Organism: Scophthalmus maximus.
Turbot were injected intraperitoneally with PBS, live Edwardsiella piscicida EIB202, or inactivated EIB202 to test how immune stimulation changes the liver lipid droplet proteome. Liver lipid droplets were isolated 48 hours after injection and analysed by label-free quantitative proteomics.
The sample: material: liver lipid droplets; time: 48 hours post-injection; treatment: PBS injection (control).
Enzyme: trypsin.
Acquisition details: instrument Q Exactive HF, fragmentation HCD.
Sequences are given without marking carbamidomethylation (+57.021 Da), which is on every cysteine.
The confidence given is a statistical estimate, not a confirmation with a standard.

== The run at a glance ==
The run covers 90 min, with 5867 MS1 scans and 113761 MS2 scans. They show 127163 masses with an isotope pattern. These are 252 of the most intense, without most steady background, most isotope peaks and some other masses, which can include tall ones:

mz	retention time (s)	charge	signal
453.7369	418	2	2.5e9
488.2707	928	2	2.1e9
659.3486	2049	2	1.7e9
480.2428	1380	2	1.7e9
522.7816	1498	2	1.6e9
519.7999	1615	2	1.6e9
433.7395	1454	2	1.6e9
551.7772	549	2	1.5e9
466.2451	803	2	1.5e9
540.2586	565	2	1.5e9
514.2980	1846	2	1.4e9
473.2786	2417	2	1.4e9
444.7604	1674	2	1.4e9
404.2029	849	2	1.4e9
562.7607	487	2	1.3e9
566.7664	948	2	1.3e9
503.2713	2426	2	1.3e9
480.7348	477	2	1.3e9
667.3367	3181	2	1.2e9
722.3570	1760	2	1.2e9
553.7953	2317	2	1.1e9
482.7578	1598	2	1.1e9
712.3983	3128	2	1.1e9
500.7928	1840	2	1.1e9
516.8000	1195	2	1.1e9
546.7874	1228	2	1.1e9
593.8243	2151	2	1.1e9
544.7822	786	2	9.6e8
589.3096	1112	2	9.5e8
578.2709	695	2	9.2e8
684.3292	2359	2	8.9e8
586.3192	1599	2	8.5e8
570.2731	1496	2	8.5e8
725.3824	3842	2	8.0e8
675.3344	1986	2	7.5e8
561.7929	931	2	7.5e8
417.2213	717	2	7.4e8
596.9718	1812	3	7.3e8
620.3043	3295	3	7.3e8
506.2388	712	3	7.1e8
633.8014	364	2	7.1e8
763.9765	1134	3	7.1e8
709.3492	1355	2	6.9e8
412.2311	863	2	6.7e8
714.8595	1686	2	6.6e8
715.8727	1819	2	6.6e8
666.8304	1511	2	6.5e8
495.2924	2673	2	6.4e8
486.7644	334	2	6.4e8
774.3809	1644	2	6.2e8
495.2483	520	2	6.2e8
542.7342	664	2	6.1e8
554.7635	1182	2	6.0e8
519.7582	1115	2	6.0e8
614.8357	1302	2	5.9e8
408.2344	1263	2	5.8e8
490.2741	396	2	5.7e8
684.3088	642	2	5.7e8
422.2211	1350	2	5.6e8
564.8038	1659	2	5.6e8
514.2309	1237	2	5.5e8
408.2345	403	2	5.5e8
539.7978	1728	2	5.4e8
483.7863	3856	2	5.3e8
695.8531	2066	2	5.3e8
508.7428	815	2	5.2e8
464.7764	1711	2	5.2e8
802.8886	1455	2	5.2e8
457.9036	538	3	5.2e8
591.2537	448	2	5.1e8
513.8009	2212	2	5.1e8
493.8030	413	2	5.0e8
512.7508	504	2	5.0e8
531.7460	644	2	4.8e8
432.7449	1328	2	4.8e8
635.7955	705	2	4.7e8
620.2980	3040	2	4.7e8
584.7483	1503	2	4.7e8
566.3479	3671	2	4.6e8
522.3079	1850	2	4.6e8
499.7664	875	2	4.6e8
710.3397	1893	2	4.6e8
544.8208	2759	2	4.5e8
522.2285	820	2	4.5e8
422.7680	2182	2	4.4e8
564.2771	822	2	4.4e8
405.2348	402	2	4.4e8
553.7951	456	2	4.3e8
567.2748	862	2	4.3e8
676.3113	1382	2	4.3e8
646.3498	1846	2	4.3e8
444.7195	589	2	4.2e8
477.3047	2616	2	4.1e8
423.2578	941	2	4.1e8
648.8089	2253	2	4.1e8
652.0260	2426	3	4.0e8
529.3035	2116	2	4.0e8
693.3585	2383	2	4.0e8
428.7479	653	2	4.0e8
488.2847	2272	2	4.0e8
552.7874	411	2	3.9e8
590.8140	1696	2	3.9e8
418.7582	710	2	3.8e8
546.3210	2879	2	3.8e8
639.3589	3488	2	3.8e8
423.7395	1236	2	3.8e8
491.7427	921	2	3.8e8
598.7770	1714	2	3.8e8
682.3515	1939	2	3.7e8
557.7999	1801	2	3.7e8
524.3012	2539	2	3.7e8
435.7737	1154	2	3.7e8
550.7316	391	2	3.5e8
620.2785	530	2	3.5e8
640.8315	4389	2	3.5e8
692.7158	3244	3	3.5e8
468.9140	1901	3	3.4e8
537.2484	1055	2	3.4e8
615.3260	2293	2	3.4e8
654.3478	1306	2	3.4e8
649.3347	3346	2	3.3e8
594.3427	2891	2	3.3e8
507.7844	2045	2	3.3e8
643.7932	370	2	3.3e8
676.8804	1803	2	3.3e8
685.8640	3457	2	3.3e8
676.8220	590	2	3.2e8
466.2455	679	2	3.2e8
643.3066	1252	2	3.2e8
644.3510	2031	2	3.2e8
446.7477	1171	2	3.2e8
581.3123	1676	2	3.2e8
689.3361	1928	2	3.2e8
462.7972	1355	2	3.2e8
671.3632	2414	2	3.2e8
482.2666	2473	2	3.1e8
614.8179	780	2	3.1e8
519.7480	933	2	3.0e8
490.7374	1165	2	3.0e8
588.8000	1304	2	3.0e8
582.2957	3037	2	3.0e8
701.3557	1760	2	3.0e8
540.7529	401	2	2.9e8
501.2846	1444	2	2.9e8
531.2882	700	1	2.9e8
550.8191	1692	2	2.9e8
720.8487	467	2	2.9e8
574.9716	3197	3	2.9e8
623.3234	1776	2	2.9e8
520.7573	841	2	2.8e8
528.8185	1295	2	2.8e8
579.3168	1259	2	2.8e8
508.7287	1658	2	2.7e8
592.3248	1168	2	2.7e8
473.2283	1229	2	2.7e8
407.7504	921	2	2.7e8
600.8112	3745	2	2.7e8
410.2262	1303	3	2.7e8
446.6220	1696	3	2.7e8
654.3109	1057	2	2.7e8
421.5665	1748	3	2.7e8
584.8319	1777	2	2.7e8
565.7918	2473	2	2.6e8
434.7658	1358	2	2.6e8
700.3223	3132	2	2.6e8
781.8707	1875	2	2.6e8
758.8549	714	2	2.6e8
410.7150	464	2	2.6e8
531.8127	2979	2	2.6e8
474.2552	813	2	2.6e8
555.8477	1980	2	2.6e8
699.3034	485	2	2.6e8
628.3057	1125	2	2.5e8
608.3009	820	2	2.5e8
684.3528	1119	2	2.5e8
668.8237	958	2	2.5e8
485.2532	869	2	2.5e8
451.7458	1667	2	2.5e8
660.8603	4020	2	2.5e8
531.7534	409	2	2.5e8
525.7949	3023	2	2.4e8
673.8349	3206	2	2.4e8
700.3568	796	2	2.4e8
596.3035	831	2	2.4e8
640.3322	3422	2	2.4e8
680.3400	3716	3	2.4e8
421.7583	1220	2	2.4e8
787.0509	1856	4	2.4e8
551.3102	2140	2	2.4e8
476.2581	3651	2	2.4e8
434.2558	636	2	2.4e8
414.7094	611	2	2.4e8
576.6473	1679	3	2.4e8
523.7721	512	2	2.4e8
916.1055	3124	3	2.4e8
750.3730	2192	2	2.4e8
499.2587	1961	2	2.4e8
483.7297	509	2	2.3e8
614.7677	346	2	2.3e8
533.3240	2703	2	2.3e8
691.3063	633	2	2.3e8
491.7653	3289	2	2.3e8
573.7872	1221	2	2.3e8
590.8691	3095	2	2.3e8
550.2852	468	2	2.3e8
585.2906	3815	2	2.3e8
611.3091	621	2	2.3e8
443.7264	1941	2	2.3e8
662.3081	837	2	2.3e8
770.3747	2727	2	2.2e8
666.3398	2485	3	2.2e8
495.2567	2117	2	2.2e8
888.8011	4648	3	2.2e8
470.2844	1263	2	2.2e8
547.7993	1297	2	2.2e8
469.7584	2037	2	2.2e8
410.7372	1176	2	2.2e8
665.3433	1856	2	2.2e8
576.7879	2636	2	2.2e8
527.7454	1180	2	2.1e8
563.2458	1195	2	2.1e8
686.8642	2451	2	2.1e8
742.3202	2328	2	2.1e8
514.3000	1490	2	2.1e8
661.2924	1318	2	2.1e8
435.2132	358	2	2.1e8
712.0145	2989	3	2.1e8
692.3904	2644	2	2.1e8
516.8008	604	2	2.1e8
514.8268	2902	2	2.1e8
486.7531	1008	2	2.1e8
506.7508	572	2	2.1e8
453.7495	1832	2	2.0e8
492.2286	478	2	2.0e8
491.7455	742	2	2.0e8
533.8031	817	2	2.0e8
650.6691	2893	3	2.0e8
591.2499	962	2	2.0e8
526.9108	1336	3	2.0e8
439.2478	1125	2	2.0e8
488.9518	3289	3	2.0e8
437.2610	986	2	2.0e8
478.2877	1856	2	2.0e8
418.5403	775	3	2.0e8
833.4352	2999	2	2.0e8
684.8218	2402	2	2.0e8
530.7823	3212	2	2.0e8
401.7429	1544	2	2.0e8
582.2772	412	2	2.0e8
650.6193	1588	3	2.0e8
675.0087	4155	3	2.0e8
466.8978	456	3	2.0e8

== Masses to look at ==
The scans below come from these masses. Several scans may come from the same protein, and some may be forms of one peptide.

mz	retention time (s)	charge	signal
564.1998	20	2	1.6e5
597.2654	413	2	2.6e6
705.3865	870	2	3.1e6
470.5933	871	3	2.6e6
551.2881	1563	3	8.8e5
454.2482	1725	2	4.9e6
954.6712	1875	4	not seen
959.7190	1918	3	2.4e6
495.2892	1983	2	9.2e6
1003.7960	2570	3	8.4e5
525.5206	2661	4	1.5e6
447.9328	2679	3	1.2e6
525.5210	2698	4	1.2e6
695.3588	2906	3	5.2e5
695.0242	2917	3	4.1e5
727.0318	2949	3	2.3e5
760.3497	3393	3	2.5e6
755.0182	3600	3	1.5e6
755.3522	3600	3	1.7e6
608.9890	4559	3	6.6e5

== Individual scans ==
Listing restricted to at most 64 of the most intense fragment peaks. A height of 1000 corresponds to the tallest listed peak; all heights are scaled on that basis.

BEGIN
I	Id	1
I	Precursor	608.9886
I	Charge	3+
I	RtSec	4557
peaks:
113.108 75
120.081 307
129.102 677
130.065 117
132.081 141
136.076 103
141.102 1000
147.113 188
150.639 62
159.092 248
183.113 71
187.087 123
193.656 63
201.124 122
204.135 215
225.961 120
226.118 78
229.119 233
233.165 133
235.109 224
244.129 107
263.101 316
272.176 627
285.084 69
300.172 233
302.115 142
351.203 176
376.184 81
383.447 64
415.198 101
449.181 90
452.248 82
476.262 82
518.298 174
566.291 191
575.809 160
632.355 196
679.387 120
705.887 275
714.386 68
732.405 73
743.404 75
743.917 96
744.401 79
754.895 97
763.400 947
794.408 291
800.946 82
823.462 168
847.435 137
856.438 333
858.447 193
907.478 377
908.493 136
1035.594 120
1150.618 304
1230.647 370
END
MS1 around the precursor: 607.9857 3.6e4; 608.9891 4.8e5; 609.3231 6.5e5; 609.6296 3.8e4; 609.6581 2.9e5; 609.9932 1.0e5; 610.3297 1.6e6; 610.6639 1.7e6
Match: LWDFIDKLDINTFGK - 99%
Source protein: Putative disintegrin and metalloproteinase domain-containing protein 17 (SMAX5B_000320, A0A2U9CJU8)
What each peak is: 120.08 = immonium F, 129.10 = y1-H2O, 147.11 = y1, 159.09 = immonium W, 201.12 = int. ID-CO, 204.14 = y2, 229.12 = int. ID, 235.11 = int. DF-CO, 244.13 = int. DK, 263.10 = int. DF, 272.18 = a2, 300.17 = b2, 302.12 = int. WD, 351.20 = y3, 415.20 = b3, 449.18 = int. WDF, 452.25 = y4, 518.30 = y9++, 566.29 = y5, 575.81 = y10++, 632.36 = y11++, 679.39 = y6, 705.89 = y12++, 754.90 = y13-NH3++, 763.40 = y13++, 794.41 = y7, 847.44 = y14-H2O++, 856.44 = y14++, 907.48 = y8, 1035.59 = y9, 1150.62 = y10

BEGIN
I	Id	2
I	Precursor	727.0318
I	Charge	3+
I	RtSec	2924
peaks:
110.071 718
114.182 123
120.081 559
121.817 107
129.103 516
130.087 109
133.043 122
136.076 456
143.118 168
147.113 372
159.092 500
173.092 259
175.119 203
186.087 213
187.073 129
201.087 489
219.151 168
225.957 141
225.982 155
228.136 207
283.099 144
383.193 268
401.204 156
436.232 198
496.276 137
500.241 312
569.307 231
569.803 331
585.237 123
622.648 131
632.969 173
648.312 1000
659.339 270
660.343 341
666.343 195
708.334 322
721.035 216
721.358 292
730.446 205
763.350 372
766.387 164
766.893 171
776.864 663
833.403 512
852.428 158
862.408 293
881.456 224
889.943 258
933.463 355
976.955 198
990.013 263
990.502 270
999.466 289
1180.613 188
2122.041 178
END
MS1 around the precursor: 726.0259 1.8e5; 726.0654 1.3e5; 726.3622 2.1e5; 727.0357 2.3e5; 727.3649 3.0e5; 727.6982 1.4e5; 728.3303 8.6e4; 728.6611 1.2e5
Match: unidentified

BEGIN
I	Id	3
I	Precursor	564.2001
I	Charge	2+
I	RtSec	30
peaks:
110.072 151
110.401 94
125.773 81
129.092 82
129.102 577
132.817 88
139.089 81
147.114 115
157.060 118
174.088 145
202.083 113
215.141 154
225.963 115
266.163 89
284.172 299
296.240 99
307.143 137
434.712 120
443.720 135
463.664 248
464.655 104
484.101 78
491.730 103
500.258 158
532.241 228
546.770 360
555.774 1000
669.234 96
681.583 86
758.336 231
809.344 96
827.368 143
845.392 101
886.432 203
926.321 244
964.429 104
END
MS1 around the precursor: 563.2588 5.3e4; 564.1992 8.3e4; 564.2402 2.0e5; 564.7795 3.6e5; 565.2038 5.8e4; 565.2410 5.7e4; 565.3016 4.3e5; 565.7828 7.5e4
Match: NSPCCSDCK - 98%
Source protein: Putative disintegrin and metalloproteinase domain-containing protein 17 (SMAX5B_000320, A0A2U9CJU8)
What each peak is: 129.10 = y1-H2O, 147.11 = y1, 174.09 = a2, 202.08 = b2, 307.14 = y2, 463.66 = y7++, 669.23 = y5, 926.32 = y7

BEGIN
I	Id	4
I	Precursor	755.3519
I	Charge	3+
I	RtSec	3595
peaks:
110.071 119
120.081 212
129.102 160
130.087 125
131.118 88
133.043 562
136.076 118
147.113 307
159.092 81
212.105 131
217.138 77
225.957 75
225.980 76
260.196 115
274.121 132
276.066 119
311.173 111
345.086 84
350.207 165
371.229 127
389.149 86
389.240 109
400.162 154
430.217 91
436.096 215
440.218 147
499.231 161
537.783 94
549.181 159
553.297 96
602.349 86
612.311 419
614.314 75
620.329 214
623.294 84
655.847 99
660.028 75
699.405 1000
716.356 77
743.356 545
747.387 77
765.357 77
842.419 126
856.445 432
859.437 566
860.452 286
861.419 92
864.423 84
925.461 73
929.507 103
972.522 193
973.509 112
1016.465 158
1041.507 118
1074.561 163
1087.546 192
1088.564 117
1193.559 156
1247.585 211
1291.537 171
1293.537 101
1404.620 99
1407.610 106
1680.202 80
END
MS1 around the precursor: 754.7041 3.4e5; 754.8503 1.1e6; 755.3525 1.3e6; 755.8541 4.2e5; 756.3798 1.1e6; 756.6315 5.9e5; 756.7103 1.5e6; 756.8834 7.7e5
Match: FHDVLMLCCDLCPNVEIK selected as M+1 - 99%
Source protein: Uncharacterized protein (A0A8D3DVY0)
What each peak is: 110.07 = immonium H, 120.08 = immonium F, 129.10 = y1-H2O, 130.09 = y1-NH3, 133.04 = immonium C(cam), 147.11 = y1, 212.11 = int. PN, 260.20 = y2, 274.12 = int. LC, 276.07 = int. CD, 311.17 = int. PNV, 350.21 = y6++, 371.23 = y3-H2O, 389.15 = int. CDL, 389.24 = y3, 400.16 = b3, 430.22 = y7++, 436.10 = int. CCD, 440.22 = int. PNVE, 499.23 = b4, 549.18 = int. LCCD, 553.30 = int. PNVEI, 602.35 = y5, 612.31 = b5, 699.41 = y6, 743.36 = b6, 842.42 = y7-NH3, 856.45 = b7, 859.44 = y7, 972.52 = y8, 1016.47 = b8, 1087.55 = y9, 1247.59 = y10, 1291.54 = b10, 1404.62 = b11, 1407.61 = y11

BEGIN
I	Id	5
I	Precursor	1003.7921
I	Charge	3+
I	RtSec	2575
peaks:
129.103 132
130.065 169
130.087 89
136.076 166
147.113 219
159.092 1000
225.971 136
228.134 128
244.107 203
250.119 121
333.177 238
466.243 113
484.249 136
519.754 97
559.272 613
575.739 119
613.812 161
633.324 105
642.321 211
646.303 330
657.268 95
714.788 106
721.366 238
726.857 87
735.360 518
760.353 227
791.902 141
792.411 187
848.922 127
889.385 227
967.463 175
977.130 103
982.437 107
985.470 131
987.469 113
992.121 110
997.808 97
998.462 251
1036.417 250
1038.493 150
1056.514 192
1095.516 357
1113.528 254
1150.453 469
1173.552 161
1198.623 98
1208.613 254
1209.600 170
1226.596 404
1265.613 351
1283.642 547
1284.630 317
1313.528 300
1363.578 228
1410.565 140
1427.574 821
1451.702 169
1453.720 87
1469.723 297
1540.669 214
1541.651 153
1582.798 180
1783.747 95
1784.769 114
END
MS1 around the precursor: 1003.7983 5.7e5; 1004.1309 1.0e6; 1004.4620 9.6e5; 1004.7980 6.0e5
Match: EPTRPPSGYAGIGWINYNM(ox)ENSPEGEK - 99%
Source protein: Putative disintegrin and metalloproteinase domain-containing protein 17 (SMAX5B_000320, A0A2U9CJU8)
What each peak is: 129.10 = y1-H2O, 130.09 = y1-NH3, 136.08 = immonium Y, 147.11 = y1, 159.09 = immonium W, 228.13 = int. IN, 244.11 = int. GW, 333.18 = y3, 466.24 = b4-H2O, 484.25 = b4, 519.75 = b10-H2O++, 559.27 = y5, 575.74 = y10++, 613.81 = b12++, 633.32 = b13-H2O++, 642.32 = b13++, 646.30 = y6, 657.27 = y11++, 726.86 = b14-NH3++, 735.36 = b14++, 760.35 = y7, 791.90 = b15++, 848.92 = b16++, 889.39 = y8, 967.46 = b9-H2O, 985.47 = b9, 987.47 = b18++, 1036.42 = y9, 1038.49 = b10-H2O, 1056.51 = b10, 1095.52 = b11-H2O, 1113.53 = b11, 1150.45 = y10, 1173.55 = b21-H2O++, 1198.62 = a12, 1208.61 = b12-H2O, 1209.60 = b12-NH3, 1226.60 = b12, 1265.61 = b13-H2O, 1283.64 = b13, 1313.53 = y11, 1363.58 = y12-CH4SO, 1410.57 = y12-NH3, 1427.57 = y12, 1451.70 = b14-H2O, 1469.72 = b14, 1540.67 = y13, 1582.80 = b15, 1783.75 = y15

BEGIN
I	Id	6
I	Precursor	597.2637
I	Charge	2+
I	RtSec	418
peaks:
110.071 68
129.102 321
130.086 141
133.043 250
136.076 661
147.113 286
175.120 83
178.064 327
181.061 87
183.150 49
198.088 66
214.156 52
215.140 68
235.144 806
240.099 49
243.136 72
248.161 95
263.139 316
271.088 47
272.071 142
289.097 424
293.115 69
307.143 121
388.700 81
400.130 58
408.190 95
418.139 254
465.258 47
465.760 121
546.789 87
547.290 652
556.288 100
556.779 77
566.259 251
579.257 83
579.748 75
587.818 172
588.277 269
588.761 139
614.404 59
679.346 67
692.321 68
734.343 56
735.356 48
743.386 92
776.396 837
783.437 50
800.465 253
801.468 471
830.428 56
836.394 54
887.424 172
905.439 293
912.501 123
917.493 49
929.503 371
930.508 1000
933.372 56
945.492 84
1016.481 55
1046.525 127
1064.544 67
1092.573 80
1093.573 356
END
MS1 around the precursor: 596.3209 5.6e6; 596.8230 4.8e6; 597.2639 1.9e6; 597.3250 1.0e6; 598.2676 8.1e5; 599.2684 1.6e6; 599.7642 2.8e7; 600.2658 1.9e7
Match: CQEPISATCK - 90%
Source protein: Putative disintegrin and metalloproteinase domain-containing protein 17 (SMAX5B_000320, A0A2U9CJU8)
What each peak is: 129.10 = y1-H2O, 130.09 = y1-NH3, 133.04 = a1, 147.11 = y1, 271.09 = b2-H2O, 272.07 = b2-NH3, 289.10 = b2, 307.14 = y2, 388.70 = y7++, 400.13 = b3-H2O, 408.19 = y3, 418.14 = b3, 566.26 = y5, 679.35 = y6, 776.40 = y7, 887.42 = y8-H2O, 905.44 = y8
Further peaks fit a co-eluting peptide: VYEGERPLTK [z=2] - 248.16 = y2, 263.14 = b2, 734.34 = b6, 800.47 = y7, 929.50 = y8, 1092.57 = y9

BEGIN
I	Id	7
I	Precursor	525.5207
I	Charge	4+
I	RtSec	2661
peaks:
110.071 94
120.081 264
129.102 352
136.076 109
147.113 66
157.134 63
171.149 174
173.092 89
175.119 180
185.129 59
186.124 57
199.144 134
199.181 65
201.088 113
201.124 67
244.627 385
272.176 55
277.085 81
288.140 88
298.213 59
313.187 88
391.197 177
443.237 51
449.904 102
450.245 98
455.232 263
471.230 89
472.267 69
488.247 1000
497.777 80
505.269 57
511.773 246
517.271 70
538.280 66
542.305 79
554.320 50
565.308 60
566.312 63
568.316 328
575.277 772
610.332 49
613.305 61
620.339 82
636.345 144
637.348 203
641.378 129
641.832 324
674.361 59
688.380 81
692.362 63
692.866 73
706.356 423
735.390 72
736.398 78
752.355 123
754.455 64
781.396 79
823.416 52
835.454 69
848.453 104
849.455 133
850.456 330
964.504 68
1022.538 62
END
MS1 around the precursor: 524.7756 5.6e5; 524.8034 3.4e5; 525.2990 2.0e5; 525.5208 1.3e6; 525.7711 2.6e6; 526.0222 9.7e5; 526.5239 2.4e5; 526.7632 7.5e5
Match: GDFKPVHQIIM(ox)ELSPSER - 99%
Source protein: Uncharacterized protein (A0A8D3DVY0)
What each peak is: 110.07 = immonium H, 120.08 = immonium F, 175.12 = y1, 201.12 = int. LS, 244.63 = y4++, 277.09 = int. M(ox)E, 288.14 = y5++, 391.20 = y3, 455.23 = b8++, 488.25 = y4, 511.77 = b9++, 568.32 = b10++, 575.28 = y5, 641.83 = b11++, 706.36 = b12++, 781.40 = b7, 1022.54 = b9
Further peaks fit a co-eluting peptide: VVNVASVFGR [z=2] - 199.14 = b2, 313.19 = b3, 565.31 = y5, 636.35 = y6, 849.46 = y8

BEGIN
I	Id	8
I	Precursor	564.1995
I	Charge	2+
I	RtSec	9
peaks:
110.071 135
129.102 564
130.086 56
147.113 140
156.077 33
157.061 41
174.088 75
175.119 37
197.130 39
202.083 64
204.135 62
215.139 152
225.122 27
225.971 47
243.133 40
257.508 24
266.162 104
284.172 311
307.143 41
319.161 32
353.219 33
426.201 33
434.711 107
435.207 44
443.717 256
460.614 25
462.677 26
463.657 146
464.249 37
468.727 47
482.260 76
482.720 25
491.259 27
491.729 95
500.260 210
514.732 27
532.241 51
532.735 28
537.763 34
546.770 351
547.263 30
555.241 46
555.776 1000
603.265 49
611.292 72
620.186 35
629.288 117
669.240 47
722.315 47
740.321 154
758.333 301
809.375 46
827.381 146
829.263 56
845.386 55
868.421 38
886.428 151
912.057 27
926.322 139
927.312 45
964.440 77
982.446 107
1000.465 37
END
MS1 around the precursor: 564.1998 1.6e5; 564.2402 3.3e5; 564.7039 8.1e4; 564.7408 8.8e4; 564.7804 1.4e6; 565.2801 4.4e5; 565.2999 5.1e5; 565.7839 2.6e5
Same precursor as scan 3 and at about the same time. Shared peaks include scan 3's b2, y1, y2, y5, y7 and y7++.
Match: NSPCCSDCK - 90%
Source protein: Putative disintegrin and metalloproteinase domain-containing protein 17 (SMAX5B_000320, A0A2U9CJU8)
What each peak is: 129.10 = y1-H2O, 130.09 = y1-NH3, 147.11 = y1, 174.09 = a2, 202.08 = b2, 307.14 = y2, 463.66 = y7++, 669.24 = y5, 829.26 = y6, 926.32 = y7
Further peaks fit a co-eluting peptide: ELKEETDHK [z=2] - 243.13 = b2, 284.17 = y2, 629.29 = y5, 758.33 = y6, 845.39 = b7, 886.43 = y7, 982.45 = b8

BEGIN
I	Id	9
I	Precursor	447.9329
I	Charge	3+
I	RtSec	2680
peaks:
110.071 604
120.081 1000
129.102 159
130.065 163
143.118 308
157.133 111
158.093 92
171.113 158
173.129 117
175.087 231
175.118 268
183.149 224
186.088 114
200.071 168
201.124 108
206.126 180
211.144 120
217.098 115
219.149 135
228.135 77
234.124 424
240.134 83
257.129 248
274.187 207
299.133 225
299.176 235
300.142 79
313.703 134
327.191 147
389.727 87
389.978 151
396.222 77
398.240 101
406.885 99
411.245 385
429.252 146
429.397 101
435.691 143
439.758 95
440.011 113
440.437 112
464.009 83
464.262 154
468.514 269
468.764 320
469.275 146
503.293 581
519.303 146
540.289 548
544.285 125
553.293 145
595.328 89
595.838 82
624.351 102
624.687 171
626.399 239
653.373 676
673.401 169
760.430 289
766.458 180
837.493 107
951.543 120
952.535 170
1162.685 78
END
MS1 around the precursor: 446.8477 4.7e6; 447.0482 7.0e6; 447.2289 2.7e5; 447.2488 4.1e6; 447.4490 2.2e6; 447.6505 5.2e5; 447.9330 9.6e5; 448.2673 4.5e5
Match: AVQVAISGISQLR - 99%
Source protein: Uncharacterized protein (A0A8D3DVY0)
What each peak is: 143.12 = a2, 158.09 = y1-NH3, 171.11 = b2, 175.12 = y1, 398.24 = b4, 464.26 = y9-NH3++, 469.28 = b5, 503.29 = y4, 673.40 = y6, 760.43 = y7

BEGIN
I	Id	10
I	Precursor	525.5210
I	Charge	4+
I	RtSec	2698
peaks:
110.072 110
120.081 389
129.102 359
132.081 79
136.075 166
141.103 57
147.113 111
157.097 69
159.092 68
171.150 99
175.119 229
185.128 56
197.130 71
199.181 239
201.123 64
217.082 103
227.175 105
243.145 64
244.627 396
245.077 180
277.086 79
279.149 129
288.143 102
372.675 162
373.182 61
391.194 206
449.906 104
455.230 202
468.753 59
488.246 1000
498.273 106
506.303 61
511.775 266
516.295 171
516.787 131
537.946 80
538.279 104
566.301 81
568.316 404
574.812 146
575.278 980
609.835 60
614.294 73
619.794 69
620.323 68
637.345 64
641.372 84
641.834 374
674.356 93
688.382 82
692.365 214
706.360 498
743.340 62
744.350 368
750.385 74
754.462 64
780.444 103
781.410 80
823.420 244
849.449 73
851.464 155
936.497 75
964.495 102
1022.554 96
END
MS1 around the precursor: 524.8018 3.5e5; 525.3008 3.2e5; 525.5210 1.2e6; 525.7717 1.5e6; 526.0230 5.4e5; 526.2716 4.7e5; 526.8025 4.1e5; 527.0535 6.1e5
The same precursor as scan 7. Recurring here: that scan's b11++, b12++, y1, y3, y4, y4++, y5 and y5++.
Match: GDFKPVHQIIM(ox)ELSPSER - 99%
Source protein: Uncharacterized protein (A0A8D3DVY0)
What each peak is: 110.07 = immonium H, 120.08 = immonium F, 175.12 = y1, 197.13 = int. PV, 199.18 = int. II-CO, 201.12 = int. LS, 217.08 = int. SE, 227.18 = int. II, 244.63 = y4++, 277.09 = int. M(ox)E, 288.14 = y5++, 373.18 = y3-H2O, 391.19 = y3, 455.23 = b8++, 488.25 = y4, 511.78 = b9++, 537.95 = b14+++, 538.28 = b14+++ M+1, 568.32 = b10++, 575.28 = y5, 641.83 = b11++, 706.36 = b12++

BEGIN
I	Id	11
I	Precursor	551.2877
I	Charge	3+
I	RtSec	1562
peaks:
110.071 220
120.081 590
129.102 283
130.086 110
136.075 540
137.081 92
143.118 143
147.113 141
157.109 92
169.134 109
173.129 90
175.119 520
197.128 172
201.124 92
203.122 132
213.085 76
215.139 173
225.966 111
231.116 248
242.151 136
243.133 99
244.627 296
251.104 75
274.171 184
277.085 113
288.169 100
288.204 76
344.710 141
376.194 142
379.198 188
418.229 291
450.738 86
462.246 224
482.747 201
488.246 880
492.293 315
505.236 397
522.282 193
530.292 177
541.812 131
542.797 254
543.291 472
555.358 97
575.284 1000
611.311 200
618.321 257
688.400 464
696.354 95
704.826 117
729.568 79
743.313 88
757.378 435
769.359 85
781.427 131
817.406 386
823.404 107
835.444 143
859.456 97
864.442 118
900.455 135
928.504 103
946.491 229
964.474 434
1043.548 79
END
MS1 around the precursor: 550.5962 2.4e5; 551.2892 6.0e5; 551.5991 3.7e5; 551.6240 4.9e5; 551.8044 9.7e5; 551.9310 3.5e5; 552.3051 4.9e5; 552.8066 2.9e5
Compared with scan 7, the neutral mass is about 447.21 Da lighter. Recurring here: scan 7's y1, y4, y4++ and y5. Shifted by that mass, divided by the ion's charge: that scan's b9++ to 288.17 (b5++ here), b10++ to 344.71 (b6++ here), b11++ to 418.23 (b7++ here), b12++ to 482.75 (b8++ here).
Match: PVHQIIM(ox)ELSPSER - 99%
Source protein: Uncharacterized protein (A0A8D3DVY0)
What each peak is: 110.07 = immonium H, 157.11 = y1-H2O, 169.13 = a2, 173.13 = int. LS-CO, 175.12 = y1, 197.13 = b2, 201.12 = int. LS, 215.14 = int. EL-CO, 242.15 = int. QI, 243.13 = int. EL, 244.63 = y4++, 277.09 = int. M(ox)E, 288.17 = b5++, 344.71 = b6++, 418.23 = b7++, 462.25 = b4, 482.75 = b8++, 488.25 = y4, 492.29 = int. HQII, 530.29 = b9-H2O++, 575.28 = y5, 817.41 = y7, 835.44 = b7, 946.49 = b8-H2O

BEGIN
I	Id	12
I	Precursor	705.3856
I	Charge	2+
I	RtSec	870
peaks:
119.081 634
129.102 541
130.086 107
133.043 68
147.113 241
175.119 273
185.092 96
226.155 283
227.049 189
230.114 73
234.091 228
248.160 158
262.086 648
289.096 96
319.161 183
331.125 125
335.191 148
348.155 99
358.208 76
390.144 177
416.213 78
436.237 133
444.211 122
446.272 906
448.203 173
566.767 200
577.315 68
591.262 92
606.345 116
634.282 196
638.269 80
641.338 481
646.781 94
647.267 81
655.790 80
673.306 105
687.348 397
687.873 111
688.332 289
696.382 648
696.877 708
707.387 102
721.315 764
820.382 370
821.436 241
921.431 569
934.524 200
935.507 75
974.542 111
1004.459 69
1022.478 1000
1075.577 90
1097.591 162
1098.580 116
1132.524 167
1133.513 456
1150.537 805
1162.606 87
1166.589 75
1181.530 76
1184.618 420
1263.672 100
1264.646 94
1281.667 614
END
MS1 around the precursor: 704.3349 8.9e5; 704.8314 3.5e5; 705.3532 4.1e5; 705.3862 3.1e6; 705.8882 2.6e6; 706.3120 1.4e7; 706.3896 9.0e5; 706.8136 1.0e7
Match: KPSYLNTGLTSTK - 99%
Source protein: Putative disintegrin and metalloproteinase domain-containing protein 17 (SMAX5B_000320, A0A2U9CJU8)
What each peak is: 129.10 = y1-H2O, 130.09 = y1-NH3, 147.11 = y1, 226.16 = b2, 248.16 = y2, 335.19 = y3, 348.16 = int. PSY, 436.24 = y4, 606.35 = y6, 641.34 = y12++, 696.38 = parent-H2O++, 696.88 = parent-NH3++, 707.39 = y7, 821.44 = y8, 934.52 = y9, 974.54 = b9, 1075.58 = b10, 1097.59 = y10, 1162.61 = b11, 1166.59 = y11-H2O, 1184.62 = y11, 1263.67 = b12, 1264.65 = y12-NH3, 1281.67 = y12
Further peaks fit a co-eluting peptide: TCQTTVSWEGDK [z=2] - 262.09 = b2, 319.16 = y3, 390.14 = b3, 448.20 = y4, 634.28 = y5, 721.32 = y6, 820.38 = y7, 921.43 = y8, 1022.48 = y9, 1150.54 = y10

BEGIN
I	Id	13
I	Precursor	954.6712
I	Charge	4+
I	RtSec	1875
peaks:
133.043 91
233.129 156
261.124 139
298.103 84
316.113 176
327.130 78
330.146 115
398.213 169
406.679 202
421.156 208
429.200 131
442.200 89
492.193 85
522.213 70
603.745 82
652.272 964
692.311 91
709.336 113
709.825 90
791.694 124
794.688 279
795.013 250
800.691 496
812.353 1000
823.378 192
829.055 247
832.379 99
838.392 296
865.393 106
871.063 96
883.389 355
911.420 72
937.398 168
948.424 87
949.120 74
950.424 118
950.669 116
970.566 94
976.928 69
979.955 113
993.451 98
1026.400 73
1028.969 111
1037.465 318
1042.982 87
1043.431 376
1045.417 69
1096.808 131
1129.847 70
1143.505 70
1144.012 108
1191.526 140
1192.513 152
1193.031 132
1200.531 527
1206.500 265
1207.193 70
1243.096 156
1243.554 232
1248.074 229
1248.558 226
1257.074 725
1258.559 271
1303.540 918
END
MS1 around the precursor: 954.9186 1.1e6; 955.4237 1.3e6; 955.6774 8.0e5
Match: EADLVTTHELGHNFGAEHDPDNIPYCAPSDDHGGK - 90%
Source protein: Putative disintegrin and metalloproteinase domain-containing protein 17 (SMAX5B_000320, A0A2U9CJU8)
What each peak is: 133.04 = immonium C(cam), 233.13 = int. PY-CO, 261.12 = int. PY, 298.10 = b3-H2O, 316.11 = b3, 327.13 = int. PDN, 398.21 = y4, 406.68 = y8++, 421.16 = int. PYC, 429.20 = b4, 442.20 = y9++, 492.19 = int. PYCA, 522.21 = y10++, 603.75 = y11++, 652.27 = y12++, 709.34 = b13++, 800.69 = b22+++, 812.35 = y8, 838.39 = b23+++, 865.39 = y9-H2O, 883.39 = y9, 911.42 = b17++, 950.42 = parent-NH3++++, 950.67 = parent-NH3++++ M+1, 979.96 = b18++, 1026.40 = y10-NH3, 1028.97 = b19-NH3++, 1037.47 = b19++, 1043.43 = y10, 1096.81 = y30+++, 1129.85 = y31+++, 1143.51 = b21++, 1144.01 = b21++ M+1, 1191.53 = b22-H2O++, 1200.53 = b22++, 1206.50 = y11, 1248.07 = b23-H2O++, 1248.56 = b23-NH3++, 1257.07 = b23++, 1303.54 = y12

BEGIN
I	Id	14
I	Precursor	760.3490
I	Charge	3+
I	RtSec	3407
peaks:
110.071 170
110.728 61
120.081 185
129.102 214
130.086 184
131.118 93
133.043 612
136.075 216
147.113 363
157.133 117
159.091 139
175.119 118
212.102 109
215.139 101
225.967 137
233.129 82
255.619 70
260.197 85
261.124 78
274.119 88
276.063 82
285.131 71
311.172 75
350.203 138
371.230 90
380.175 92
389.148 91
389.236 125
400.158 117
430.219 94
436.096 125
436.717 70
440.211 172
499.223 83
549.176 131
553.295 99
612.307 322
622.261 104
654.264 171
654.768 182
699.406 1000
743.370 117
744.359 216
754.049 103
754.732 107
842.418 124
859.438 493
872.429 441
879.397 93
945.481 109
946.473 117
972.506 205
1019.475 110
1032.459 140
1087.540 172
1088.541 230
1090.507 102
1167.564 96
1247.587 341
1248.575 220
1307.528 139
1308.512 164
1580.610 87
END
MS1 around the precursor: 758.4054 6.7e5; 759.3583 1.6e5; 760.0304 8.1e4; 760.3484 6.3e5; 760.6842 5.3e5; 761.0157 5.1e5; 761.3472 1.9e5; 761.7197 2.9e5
Match: FHDVLM(ox)LCCDLCPNVEIK - 99%
Source protein: Uncharacterized protein (A0A8D3DVY0)
What each peak is: 110.07 = immonium H, 120.08 = immonium F, 129.10 = y1-H2O, 130.09 = y1-NH3, 133.04 = immonium C(cam), 147.11 = y1, 212.10 = int. PN, 233.13 = int. LM(ox)-CO, 260.20 = y2, 261.12 = int. LM(ox), 274.12 = int. LC, 276.06 = int. CD, 285.13 = b2, 311.17 = int. PNV, 350.20 = y6++, 371.23 = y3-H2O, 380.18 = b6++, 389.15 = int. CDL, 389.24 = y3, 400.16 = b3, 430.22 = y7++, 436.10 = int. CCD, 436.72 = b7++, 440.21 = int. PNVE, 499.22 = b4, 549.18 = int. LCCD, 553.30 = int. PNVEI, 612.31 = b5, 654.26 = b10++, 654.77 = b10++ M+1, 699.41 = y6, 842.42 = y7-NH3, 859.44 = y7, 872.43 = b7, 972.51 = y8, 1032.46 = b8, 1087.54 = y9, 1088.54 = y9 M+1, 1247.59 = y10, 1307.53 = b10, 1580.61 = b12

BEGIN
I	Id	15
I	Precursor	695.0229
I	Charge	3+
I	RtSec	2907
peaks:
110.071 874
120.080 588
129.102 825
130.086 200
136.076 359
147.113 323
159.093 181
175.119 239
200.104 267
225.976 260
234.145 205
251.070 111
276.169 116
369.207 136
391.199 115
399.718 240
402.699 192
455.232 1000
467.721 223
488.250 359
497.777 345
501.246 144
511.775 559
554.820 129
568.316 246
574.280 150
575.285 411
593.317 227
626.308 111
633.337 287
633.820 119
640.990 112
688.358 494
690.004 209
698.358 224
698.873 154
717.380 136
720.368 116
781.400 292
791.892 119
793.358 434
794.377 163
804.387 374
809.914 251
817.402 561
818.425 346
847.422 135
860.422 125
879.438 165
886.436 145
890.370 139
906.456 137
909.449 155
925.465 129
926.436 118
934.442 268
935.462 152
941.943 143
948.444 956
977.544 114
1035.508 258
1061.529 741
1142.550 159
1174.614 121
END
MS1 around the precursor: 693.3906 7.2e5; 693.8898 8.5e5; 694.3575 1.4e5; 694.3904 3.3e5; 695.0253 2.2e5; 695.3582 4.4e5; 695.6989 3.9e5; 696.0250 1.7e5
Compared with scan 7, the neutral mass is about 16.01 Da lighter. Recurring here: that scan's b7, b8++, b9++, b10++, y1, y4 and y5. Shifted by that mass, divided by the ion's charge: that scan's b12++ to 698.36.
Match: GDFKPVHQIIMELSPSER - 90%
Source protein: Uncharacterized protein (A0A8D3DVY0)
What each peak is: 110.07 = immonium H, 120.08 = immonium F, 175.12 = y1, 276.17 = int. FK, 391.20 = int. DFK, 455.23 = b8++, 488.25 = y4, 511.78 = b9++, 568.32 = b10++, 575.29 = y5, 688.36 = y6, 698.36 = b12++, 720.37 = y12++, 781.40 = b7, 809.91 = y14-NH3++, 817.40 = y7, 818.43 = y14++, 909.45 = b8, 948.44 = y8, 1061.53 = y9, 1174.61 = y10

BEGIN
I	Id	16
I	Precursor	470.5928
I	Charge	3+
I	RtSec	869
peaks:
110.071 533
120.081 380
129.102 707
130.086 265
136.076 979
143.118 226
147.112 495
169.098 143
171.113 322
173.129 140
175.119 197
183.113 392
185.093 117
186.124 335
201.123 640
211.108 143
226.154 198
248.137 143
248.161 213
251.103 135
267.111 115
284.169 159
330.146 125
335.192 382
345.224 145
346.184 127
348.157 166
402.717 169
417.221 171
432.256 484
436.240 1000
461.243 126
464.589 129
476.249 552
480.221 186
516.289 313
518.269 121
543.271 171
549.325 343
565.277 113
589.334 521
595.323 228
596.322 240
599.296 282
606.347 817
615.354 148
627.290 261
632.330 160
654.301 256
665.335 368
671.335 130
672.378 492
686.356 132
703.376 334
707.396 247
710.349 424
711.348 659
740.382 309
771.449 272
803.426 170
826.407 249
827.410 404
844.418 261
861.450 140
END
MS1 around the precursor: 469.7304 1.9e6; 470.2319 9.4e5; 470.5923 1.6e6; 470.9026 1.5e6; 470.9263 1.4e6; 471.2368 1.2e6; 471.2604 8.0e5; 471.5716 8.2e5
The same neutral mass as scan 12, in a different charge state and at about the same time. The peaks in common include that scan's b2, y1, y2, y3, y4, y6 and y7.
Match: KPSYLNTGLTSTK - 99%
Source protein: Putative disintegrin and metalloproteinase domain-containing protein 17 (SMAX5B_000320, A0A2U9CJU8)
What each peak is: 129.10 = y1-H2O, 130.09 = y1-NH3, 136.08 = immonium Y, 147.11 = y1, 226.15 = b2, 248.16 = y2, 330.15 = int. PSY-H2O, 335.19 = y3, 348.16 = int. PSY, 402.72 = b7++, 436.24 = y4, 461.24 = int. PSYL, 464.59 = parent-H2O+++, 476.25 = b4, 549.33 = y5, 589.33 = b5, 606.35 = y6, 632.33 = b12++, 686.36 = b6-NH3, 703.38 = b6, 707.40 = y7, 803.43 = y8-H2O, 844.42 = b8-NH3, 861.45 = b8
Further peaks fit a co-eluting peptide: AVVGVVAGGGR [z=2] - 171.11 = b2, 175.12 = y1, 346.18 = y4, 417.22 = y5, 516.29 = y6, 615.35 = y7, 672.38 = y8, 771.45 = y9

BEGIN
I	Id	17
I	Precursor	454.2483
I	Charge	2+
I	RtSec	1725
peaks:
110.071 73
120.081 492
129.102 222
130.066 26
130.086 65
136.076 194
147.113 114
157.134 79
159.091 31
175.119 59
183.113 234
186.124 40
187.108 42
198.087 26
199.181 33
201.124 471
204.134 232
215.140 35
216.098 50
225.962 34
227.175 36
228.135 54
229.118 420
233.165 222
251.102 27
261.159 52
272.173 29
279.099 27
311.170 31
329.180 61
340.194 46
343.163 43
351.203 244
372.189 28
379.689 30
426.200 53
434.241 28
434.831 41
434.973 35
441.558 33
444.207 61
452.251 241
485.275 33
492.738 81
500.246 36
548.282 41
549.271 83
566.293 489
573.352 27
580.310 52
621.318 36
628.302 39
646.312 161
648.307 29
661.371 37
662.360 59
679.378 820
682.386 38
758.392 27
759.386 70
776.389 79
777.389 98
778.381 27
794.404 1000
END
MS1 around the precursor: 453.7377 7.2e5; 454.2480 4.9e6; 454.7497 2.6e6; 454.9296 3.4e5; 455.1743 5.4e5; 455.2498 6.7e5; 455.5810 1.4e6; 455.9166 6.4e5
Compared with scan 1, this peptide measures about 917.46 Da lighter. The peaks in common include scan 1's y1, y2, y3, y4, y5, y6 and y7.
Match: LDINTFGK - 98%
Source protein: Putative disintegrin and metalloproteinase domain-containing protein 17 (SMAX5B_000320, A0A2U9CJU8)
What each peak is: 120.08 = immonium F, 129.10 = y1-H2O, 130.09 = y1-NH3, 147.11 = y1, 186.12 = y2-H2O, 187.11 = y2-NH3, 198.09 = int. NT-H2O, 201.12 = a2, 204.13 = y2, 216.10 = int. NT, 228.14 = int. IN, 229.12 = b2, 311.17 = int. INT-H2O, 329.18 = int. INT, 340.19 = y6++, 343.16 = int. DIN, 351.20 = y3, 434.24 = y4-H2O, 444.21 = int. DINT, 452.25 = y4, 548.28 = y5-H2O, 549.27 = y5-NH3, 566.29 = y5, 661.37 = y6-H2O, 679.38 = y6, 776.39 = y7-H2O, 794.40 = y7

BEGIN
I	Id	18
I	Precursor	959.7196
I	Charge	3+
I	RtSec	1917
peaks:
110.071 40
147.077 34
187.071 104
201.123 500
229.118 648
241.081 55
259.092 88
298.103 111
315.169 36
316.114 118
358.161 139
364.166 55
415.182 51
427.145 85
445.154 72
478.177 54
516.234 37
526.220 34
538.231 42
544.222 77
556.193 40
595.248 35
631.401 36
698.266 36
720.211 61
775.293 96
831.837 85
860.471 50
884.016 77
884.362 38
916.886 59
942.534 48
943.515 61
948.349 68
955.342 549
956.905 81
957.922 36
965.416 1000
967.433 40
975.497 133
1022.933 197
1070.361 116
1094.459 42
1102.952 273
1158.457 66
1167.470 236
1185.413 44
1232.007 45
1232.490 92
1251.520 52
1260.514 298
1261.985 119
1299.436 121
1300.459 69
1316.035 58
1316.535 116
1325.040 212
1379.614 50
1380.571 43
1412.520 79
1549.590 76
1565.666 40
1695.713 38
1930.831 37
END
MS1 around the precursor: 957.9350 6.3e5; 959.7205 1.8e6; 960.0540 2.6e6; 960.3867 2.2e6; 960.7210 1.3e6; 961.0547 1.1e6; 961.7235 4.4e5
Match: VEEGEECDPGLLHLNDDPCCSSGCK - 99%
Source protein: Putative disintegrin and metalloproteinase domain-containing protein 17 (SMAX5B_000320, A0A2U9CJU8)
What each peak is: 110.07 = immonium H, 187.07 = int. EG, 201.12 = a2, 229.12 = b2, 241.08 = int. EE-H2O, 259.09 = int. EE, 298.10 = int. EEG-H2O, 316.11 = int. EEG, 358.16 = b3, 364.17 = y3, 415.18 = b4, 445.15 = int. EEGE, 478.18 = y8++, 516.23 = a5, 526.22 = b5-H2O, 538.23 = y5, 544.22 = b5, 698.27 = y6, 775.29 = y13++, 831.84 = y14++, 916.89 = y16++, 955.34 = y8, 956.91 = y17-NH3++, 965.42 = y17++, 1022.93 = y18++, 1070.36 = y9, 1102.95 = y19++, 1158.46 = y20-H2O++, 1167.47 = y20++, 1185.41 = y10, 1232.01 = y21++, 1260.51 = y22++, 1299.44 = y11, 1316.04 = y23-H2O++, 1316.54 = y23-H2O++ M+1, 1325.04 = y23++, 1412.52 = y12, 1549.59 = y13

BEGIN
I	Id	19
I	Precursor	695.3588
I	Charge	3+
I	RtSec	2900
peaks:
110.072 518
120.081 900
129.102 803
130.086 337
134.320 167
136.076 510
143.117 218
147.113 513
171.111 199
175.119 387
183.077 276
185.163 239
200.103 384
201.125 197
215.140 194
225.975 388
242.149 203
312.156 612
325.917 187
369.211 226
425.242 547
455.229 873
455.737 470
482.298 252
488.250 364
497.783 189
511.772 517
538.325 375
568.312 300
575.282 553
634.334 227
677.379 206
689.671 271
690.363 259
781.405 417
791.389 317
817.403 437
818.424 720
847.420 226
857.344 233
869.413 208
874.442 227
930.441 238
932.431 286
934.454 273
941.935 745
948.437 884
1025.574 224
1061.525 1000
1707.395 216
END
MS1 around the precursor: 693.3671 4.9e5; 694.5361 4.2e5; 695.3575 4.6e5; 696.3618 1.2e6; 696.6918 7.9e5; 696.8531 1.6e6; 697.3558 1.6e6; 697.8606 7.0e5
Match: GDFKPVHQIIMELSPSER selected as M+1 - 99%
Source protein: Uncharacterized protein (A0A8D3DVY0)
What each peak is: 110.07 = immonium H, 120.08 = immonium F, 175.12 = y1, 201.13 = int. LS, 242.15 = int. QI, 455.23 = b8++, 488.25 = y4, 511.77 = b9++, 568.31 = b10++, 575.28 = y5, 781.41 = b7, 817.40 = y7, 818.42 = y14++, 930.44 = y8-H2O, 948.44 = y8, 1061.53 = y9

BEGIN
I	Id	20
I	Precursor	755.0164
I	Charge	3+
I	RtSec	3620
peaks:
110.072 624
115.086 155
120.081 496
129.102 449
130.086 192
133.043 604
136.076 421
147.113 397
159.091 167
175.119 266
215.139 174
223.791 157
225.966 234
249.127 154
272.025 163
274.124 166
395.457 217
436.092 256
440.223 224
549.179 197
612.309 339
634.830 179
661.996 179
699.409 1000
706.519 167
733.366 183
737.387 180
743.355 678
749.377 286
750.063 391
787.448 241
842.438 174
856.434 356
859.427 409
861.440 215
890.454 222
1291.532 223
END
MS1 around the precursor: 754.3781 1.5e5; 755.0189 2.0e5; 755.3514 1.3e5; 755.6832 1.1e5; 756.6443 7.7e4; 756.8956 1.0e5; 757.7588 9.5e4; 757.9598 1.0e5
Against scan 14, this peptide measures about 16.00 Da lighter. The peaks in common include that scan's b5, y1, y6 and y7. Shifted by that mass: scan 14's b7 to 856.43, b10 to 1291.53.
Match: FHDVLMLCCDLCPNVEIK - 90%
Source protein: Uncharacterized protein (A0A8D3DVY0)
What each peak is: 110.07 = immonium H, 120.08 = immonium F, 129.10 = y1-H2O, 130.09 = y1-NH3, 133.04 = immonium C(cam), 147.11 = y1, 274.12 = int. LC, 549.18 = int. LCCD, 612.31 = b5, 699.41 = y6, 743.36 = b6, 856.43 = b7, 859.43 = y7, 1291.53 = b10

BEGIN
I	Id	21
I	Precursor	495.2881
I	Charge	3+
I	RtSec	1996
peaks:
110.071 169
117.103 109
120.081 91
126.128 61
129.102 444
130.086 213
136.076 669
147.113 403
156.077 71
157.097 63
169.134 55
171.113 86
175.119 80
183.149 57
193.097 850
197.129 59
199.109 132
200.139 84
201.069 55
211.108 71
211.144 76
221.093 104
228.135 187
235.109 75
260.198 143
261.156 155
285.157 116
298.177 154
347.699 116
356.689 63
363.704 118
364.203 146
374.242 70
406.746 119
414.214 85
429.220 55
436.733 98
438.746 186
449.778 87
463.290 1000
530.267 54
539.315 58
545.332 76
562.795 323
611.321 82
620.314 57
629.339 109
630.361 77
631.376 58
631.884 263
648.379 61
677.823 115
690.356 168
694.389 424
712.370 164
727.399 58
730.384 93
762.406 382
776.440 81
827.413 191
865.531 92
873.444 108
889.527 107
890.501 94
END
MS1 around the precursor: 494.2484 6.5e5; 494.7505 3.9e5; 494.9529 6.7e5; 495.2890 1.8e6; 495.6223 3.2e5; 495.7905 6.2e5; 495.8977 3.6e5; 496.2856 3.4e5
Match: GYGVQIHQIIINK selected as M+1 - 70%
Source protein: Putative disintegrin and metalloproteinase domain-containing protein 17 (SMAX5B_000320, A0A2U9CJU8), if the peptide is right
What each peak is: 110.07 = immonium H, 129.10 = y1-H2O, 130.09 = y1-NH3, 136.08 = immonium Y, 147.11 = y1, 193.10 = a2, 221.09 = b2, 261.16 = y2, 285.16 = int. GVQ, 374.24 = y3, 545.33 = y9-NH3++, 631.88 = y11++, 865.53 = y7

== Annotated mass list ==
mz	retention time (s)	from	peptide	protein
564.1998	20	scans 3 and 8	NSPCCSDCK	Putative disintegrin and metalloproteinase domain-containing protein 17 (A0A2U9CJU8)
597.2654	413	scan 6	CQEPISATCK	Putative disintegrin and metalloproteinase domain-containing protein 17 (A0A2U9CJU8)
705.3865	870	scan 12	KPSYLNTGLTSTK	Putative disintegrin and metalloproteinase domain-containing protein 17 (A0A2U9CJU8)
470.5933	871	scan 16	KPSYLNTGLTSTK	Putative disintegrin and metalloproteinase domain-containing protein 17 (A0A2U9CJU8)
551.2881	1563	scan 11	PVHQIIM(ox)ELSPSER	Uncharacterized protein (A0A8D3DVY0)
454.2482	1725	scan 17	LDINTFGK	Putative disintegrin and metalloproteinase domain-containing protein 17 (A0A2U9CJU8)
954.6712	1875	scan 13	EADLVTTHELGHNFGAEHDPDNIPYCAPSDDHGGK	Putative disintegrin and metalloproteinase domain-containing protein 17 (A0A2U9CJU8)
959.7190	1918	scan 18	VEEGEECDPGLLHLNDDPCCSSGCK	Putative disintegrin and metalloproteinase domain-containing protein 17 (A0A2U9CJU8)
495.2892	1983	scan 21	GYGVQIHQIIINK selected as M+1 (uncertain)	Putative disintegrin and metalloproteinase domain-containing protein 17 (A0A2U9CJU8), if the peptide is right
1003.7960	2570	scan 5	EPTRPPSGYAGIGWINYNM(ox)ENSPEGEK	Putative disintegrin and metalloproteinase domain-containing protein 17 (A0A2U9CJU8)
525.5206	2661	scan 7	GDFKPVHQIIM(ox)ELSPSER	Uncharacterized protein (A0A8D3DVY0)
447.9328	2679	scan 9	AVQVAISGISQLR	Uncharacterized protein (A0A8D3DVY0)
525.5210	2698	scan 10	GDFKPVHQIIM(ox)ELSPSER	Uncharacterized protein (A0A8D3DVY0)
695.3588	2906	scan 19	GDFKPVHQIIMELSPSER selected as M+1	Uncharacterized protein (A0A8D3DVY0)
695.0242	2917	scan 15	GDFKPVHQIIMELSPSER	Uncharacterized protein (A0A8D3DVY0)
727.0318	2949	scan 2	unknown	-
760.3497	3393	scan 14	FHDVLM(ox)LCCDLCPNVEIK	Uncharacterized protein (A0A8D3DVY0)
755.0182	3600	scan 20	FHDVLMLCCDLCPNVEIK	Uncharacterized protein (A0A8D3DVY0)
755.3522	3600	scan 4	FHDVLMLCCDLCPNVEIK selected as M+1	Uncharacterized protein (A0A8D3DVY0)
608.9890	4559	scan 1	LWDFIDKLDINTFGK	Putative disintegrin and metalloproteinase domain-containing protein 17 (A0A2U9CJU8)

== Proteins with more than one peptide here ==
- Scans 1, 3, 5, 6, 8, 12, 13, 16, 17 and 18: 8 peptides of Putative disintegrin and metalloproteinase domain-containing protein 17 (SMAX5B_000320, A0A2U9CJU8). These scans cover residues 295-321, 389-401, 411-445, 496-520, 531-539, 547-556 and 665-679 of its 902 residues. Scan 21 may belong here too.
- Scans 4, 7, 9, 10, 11, 14, 15, 19 and 20: 4 peptides of Uncharacterized protein (A0A8D3DVY0). These scans cover residues 5-22, 68-85 and 120-132 of its 132 residues.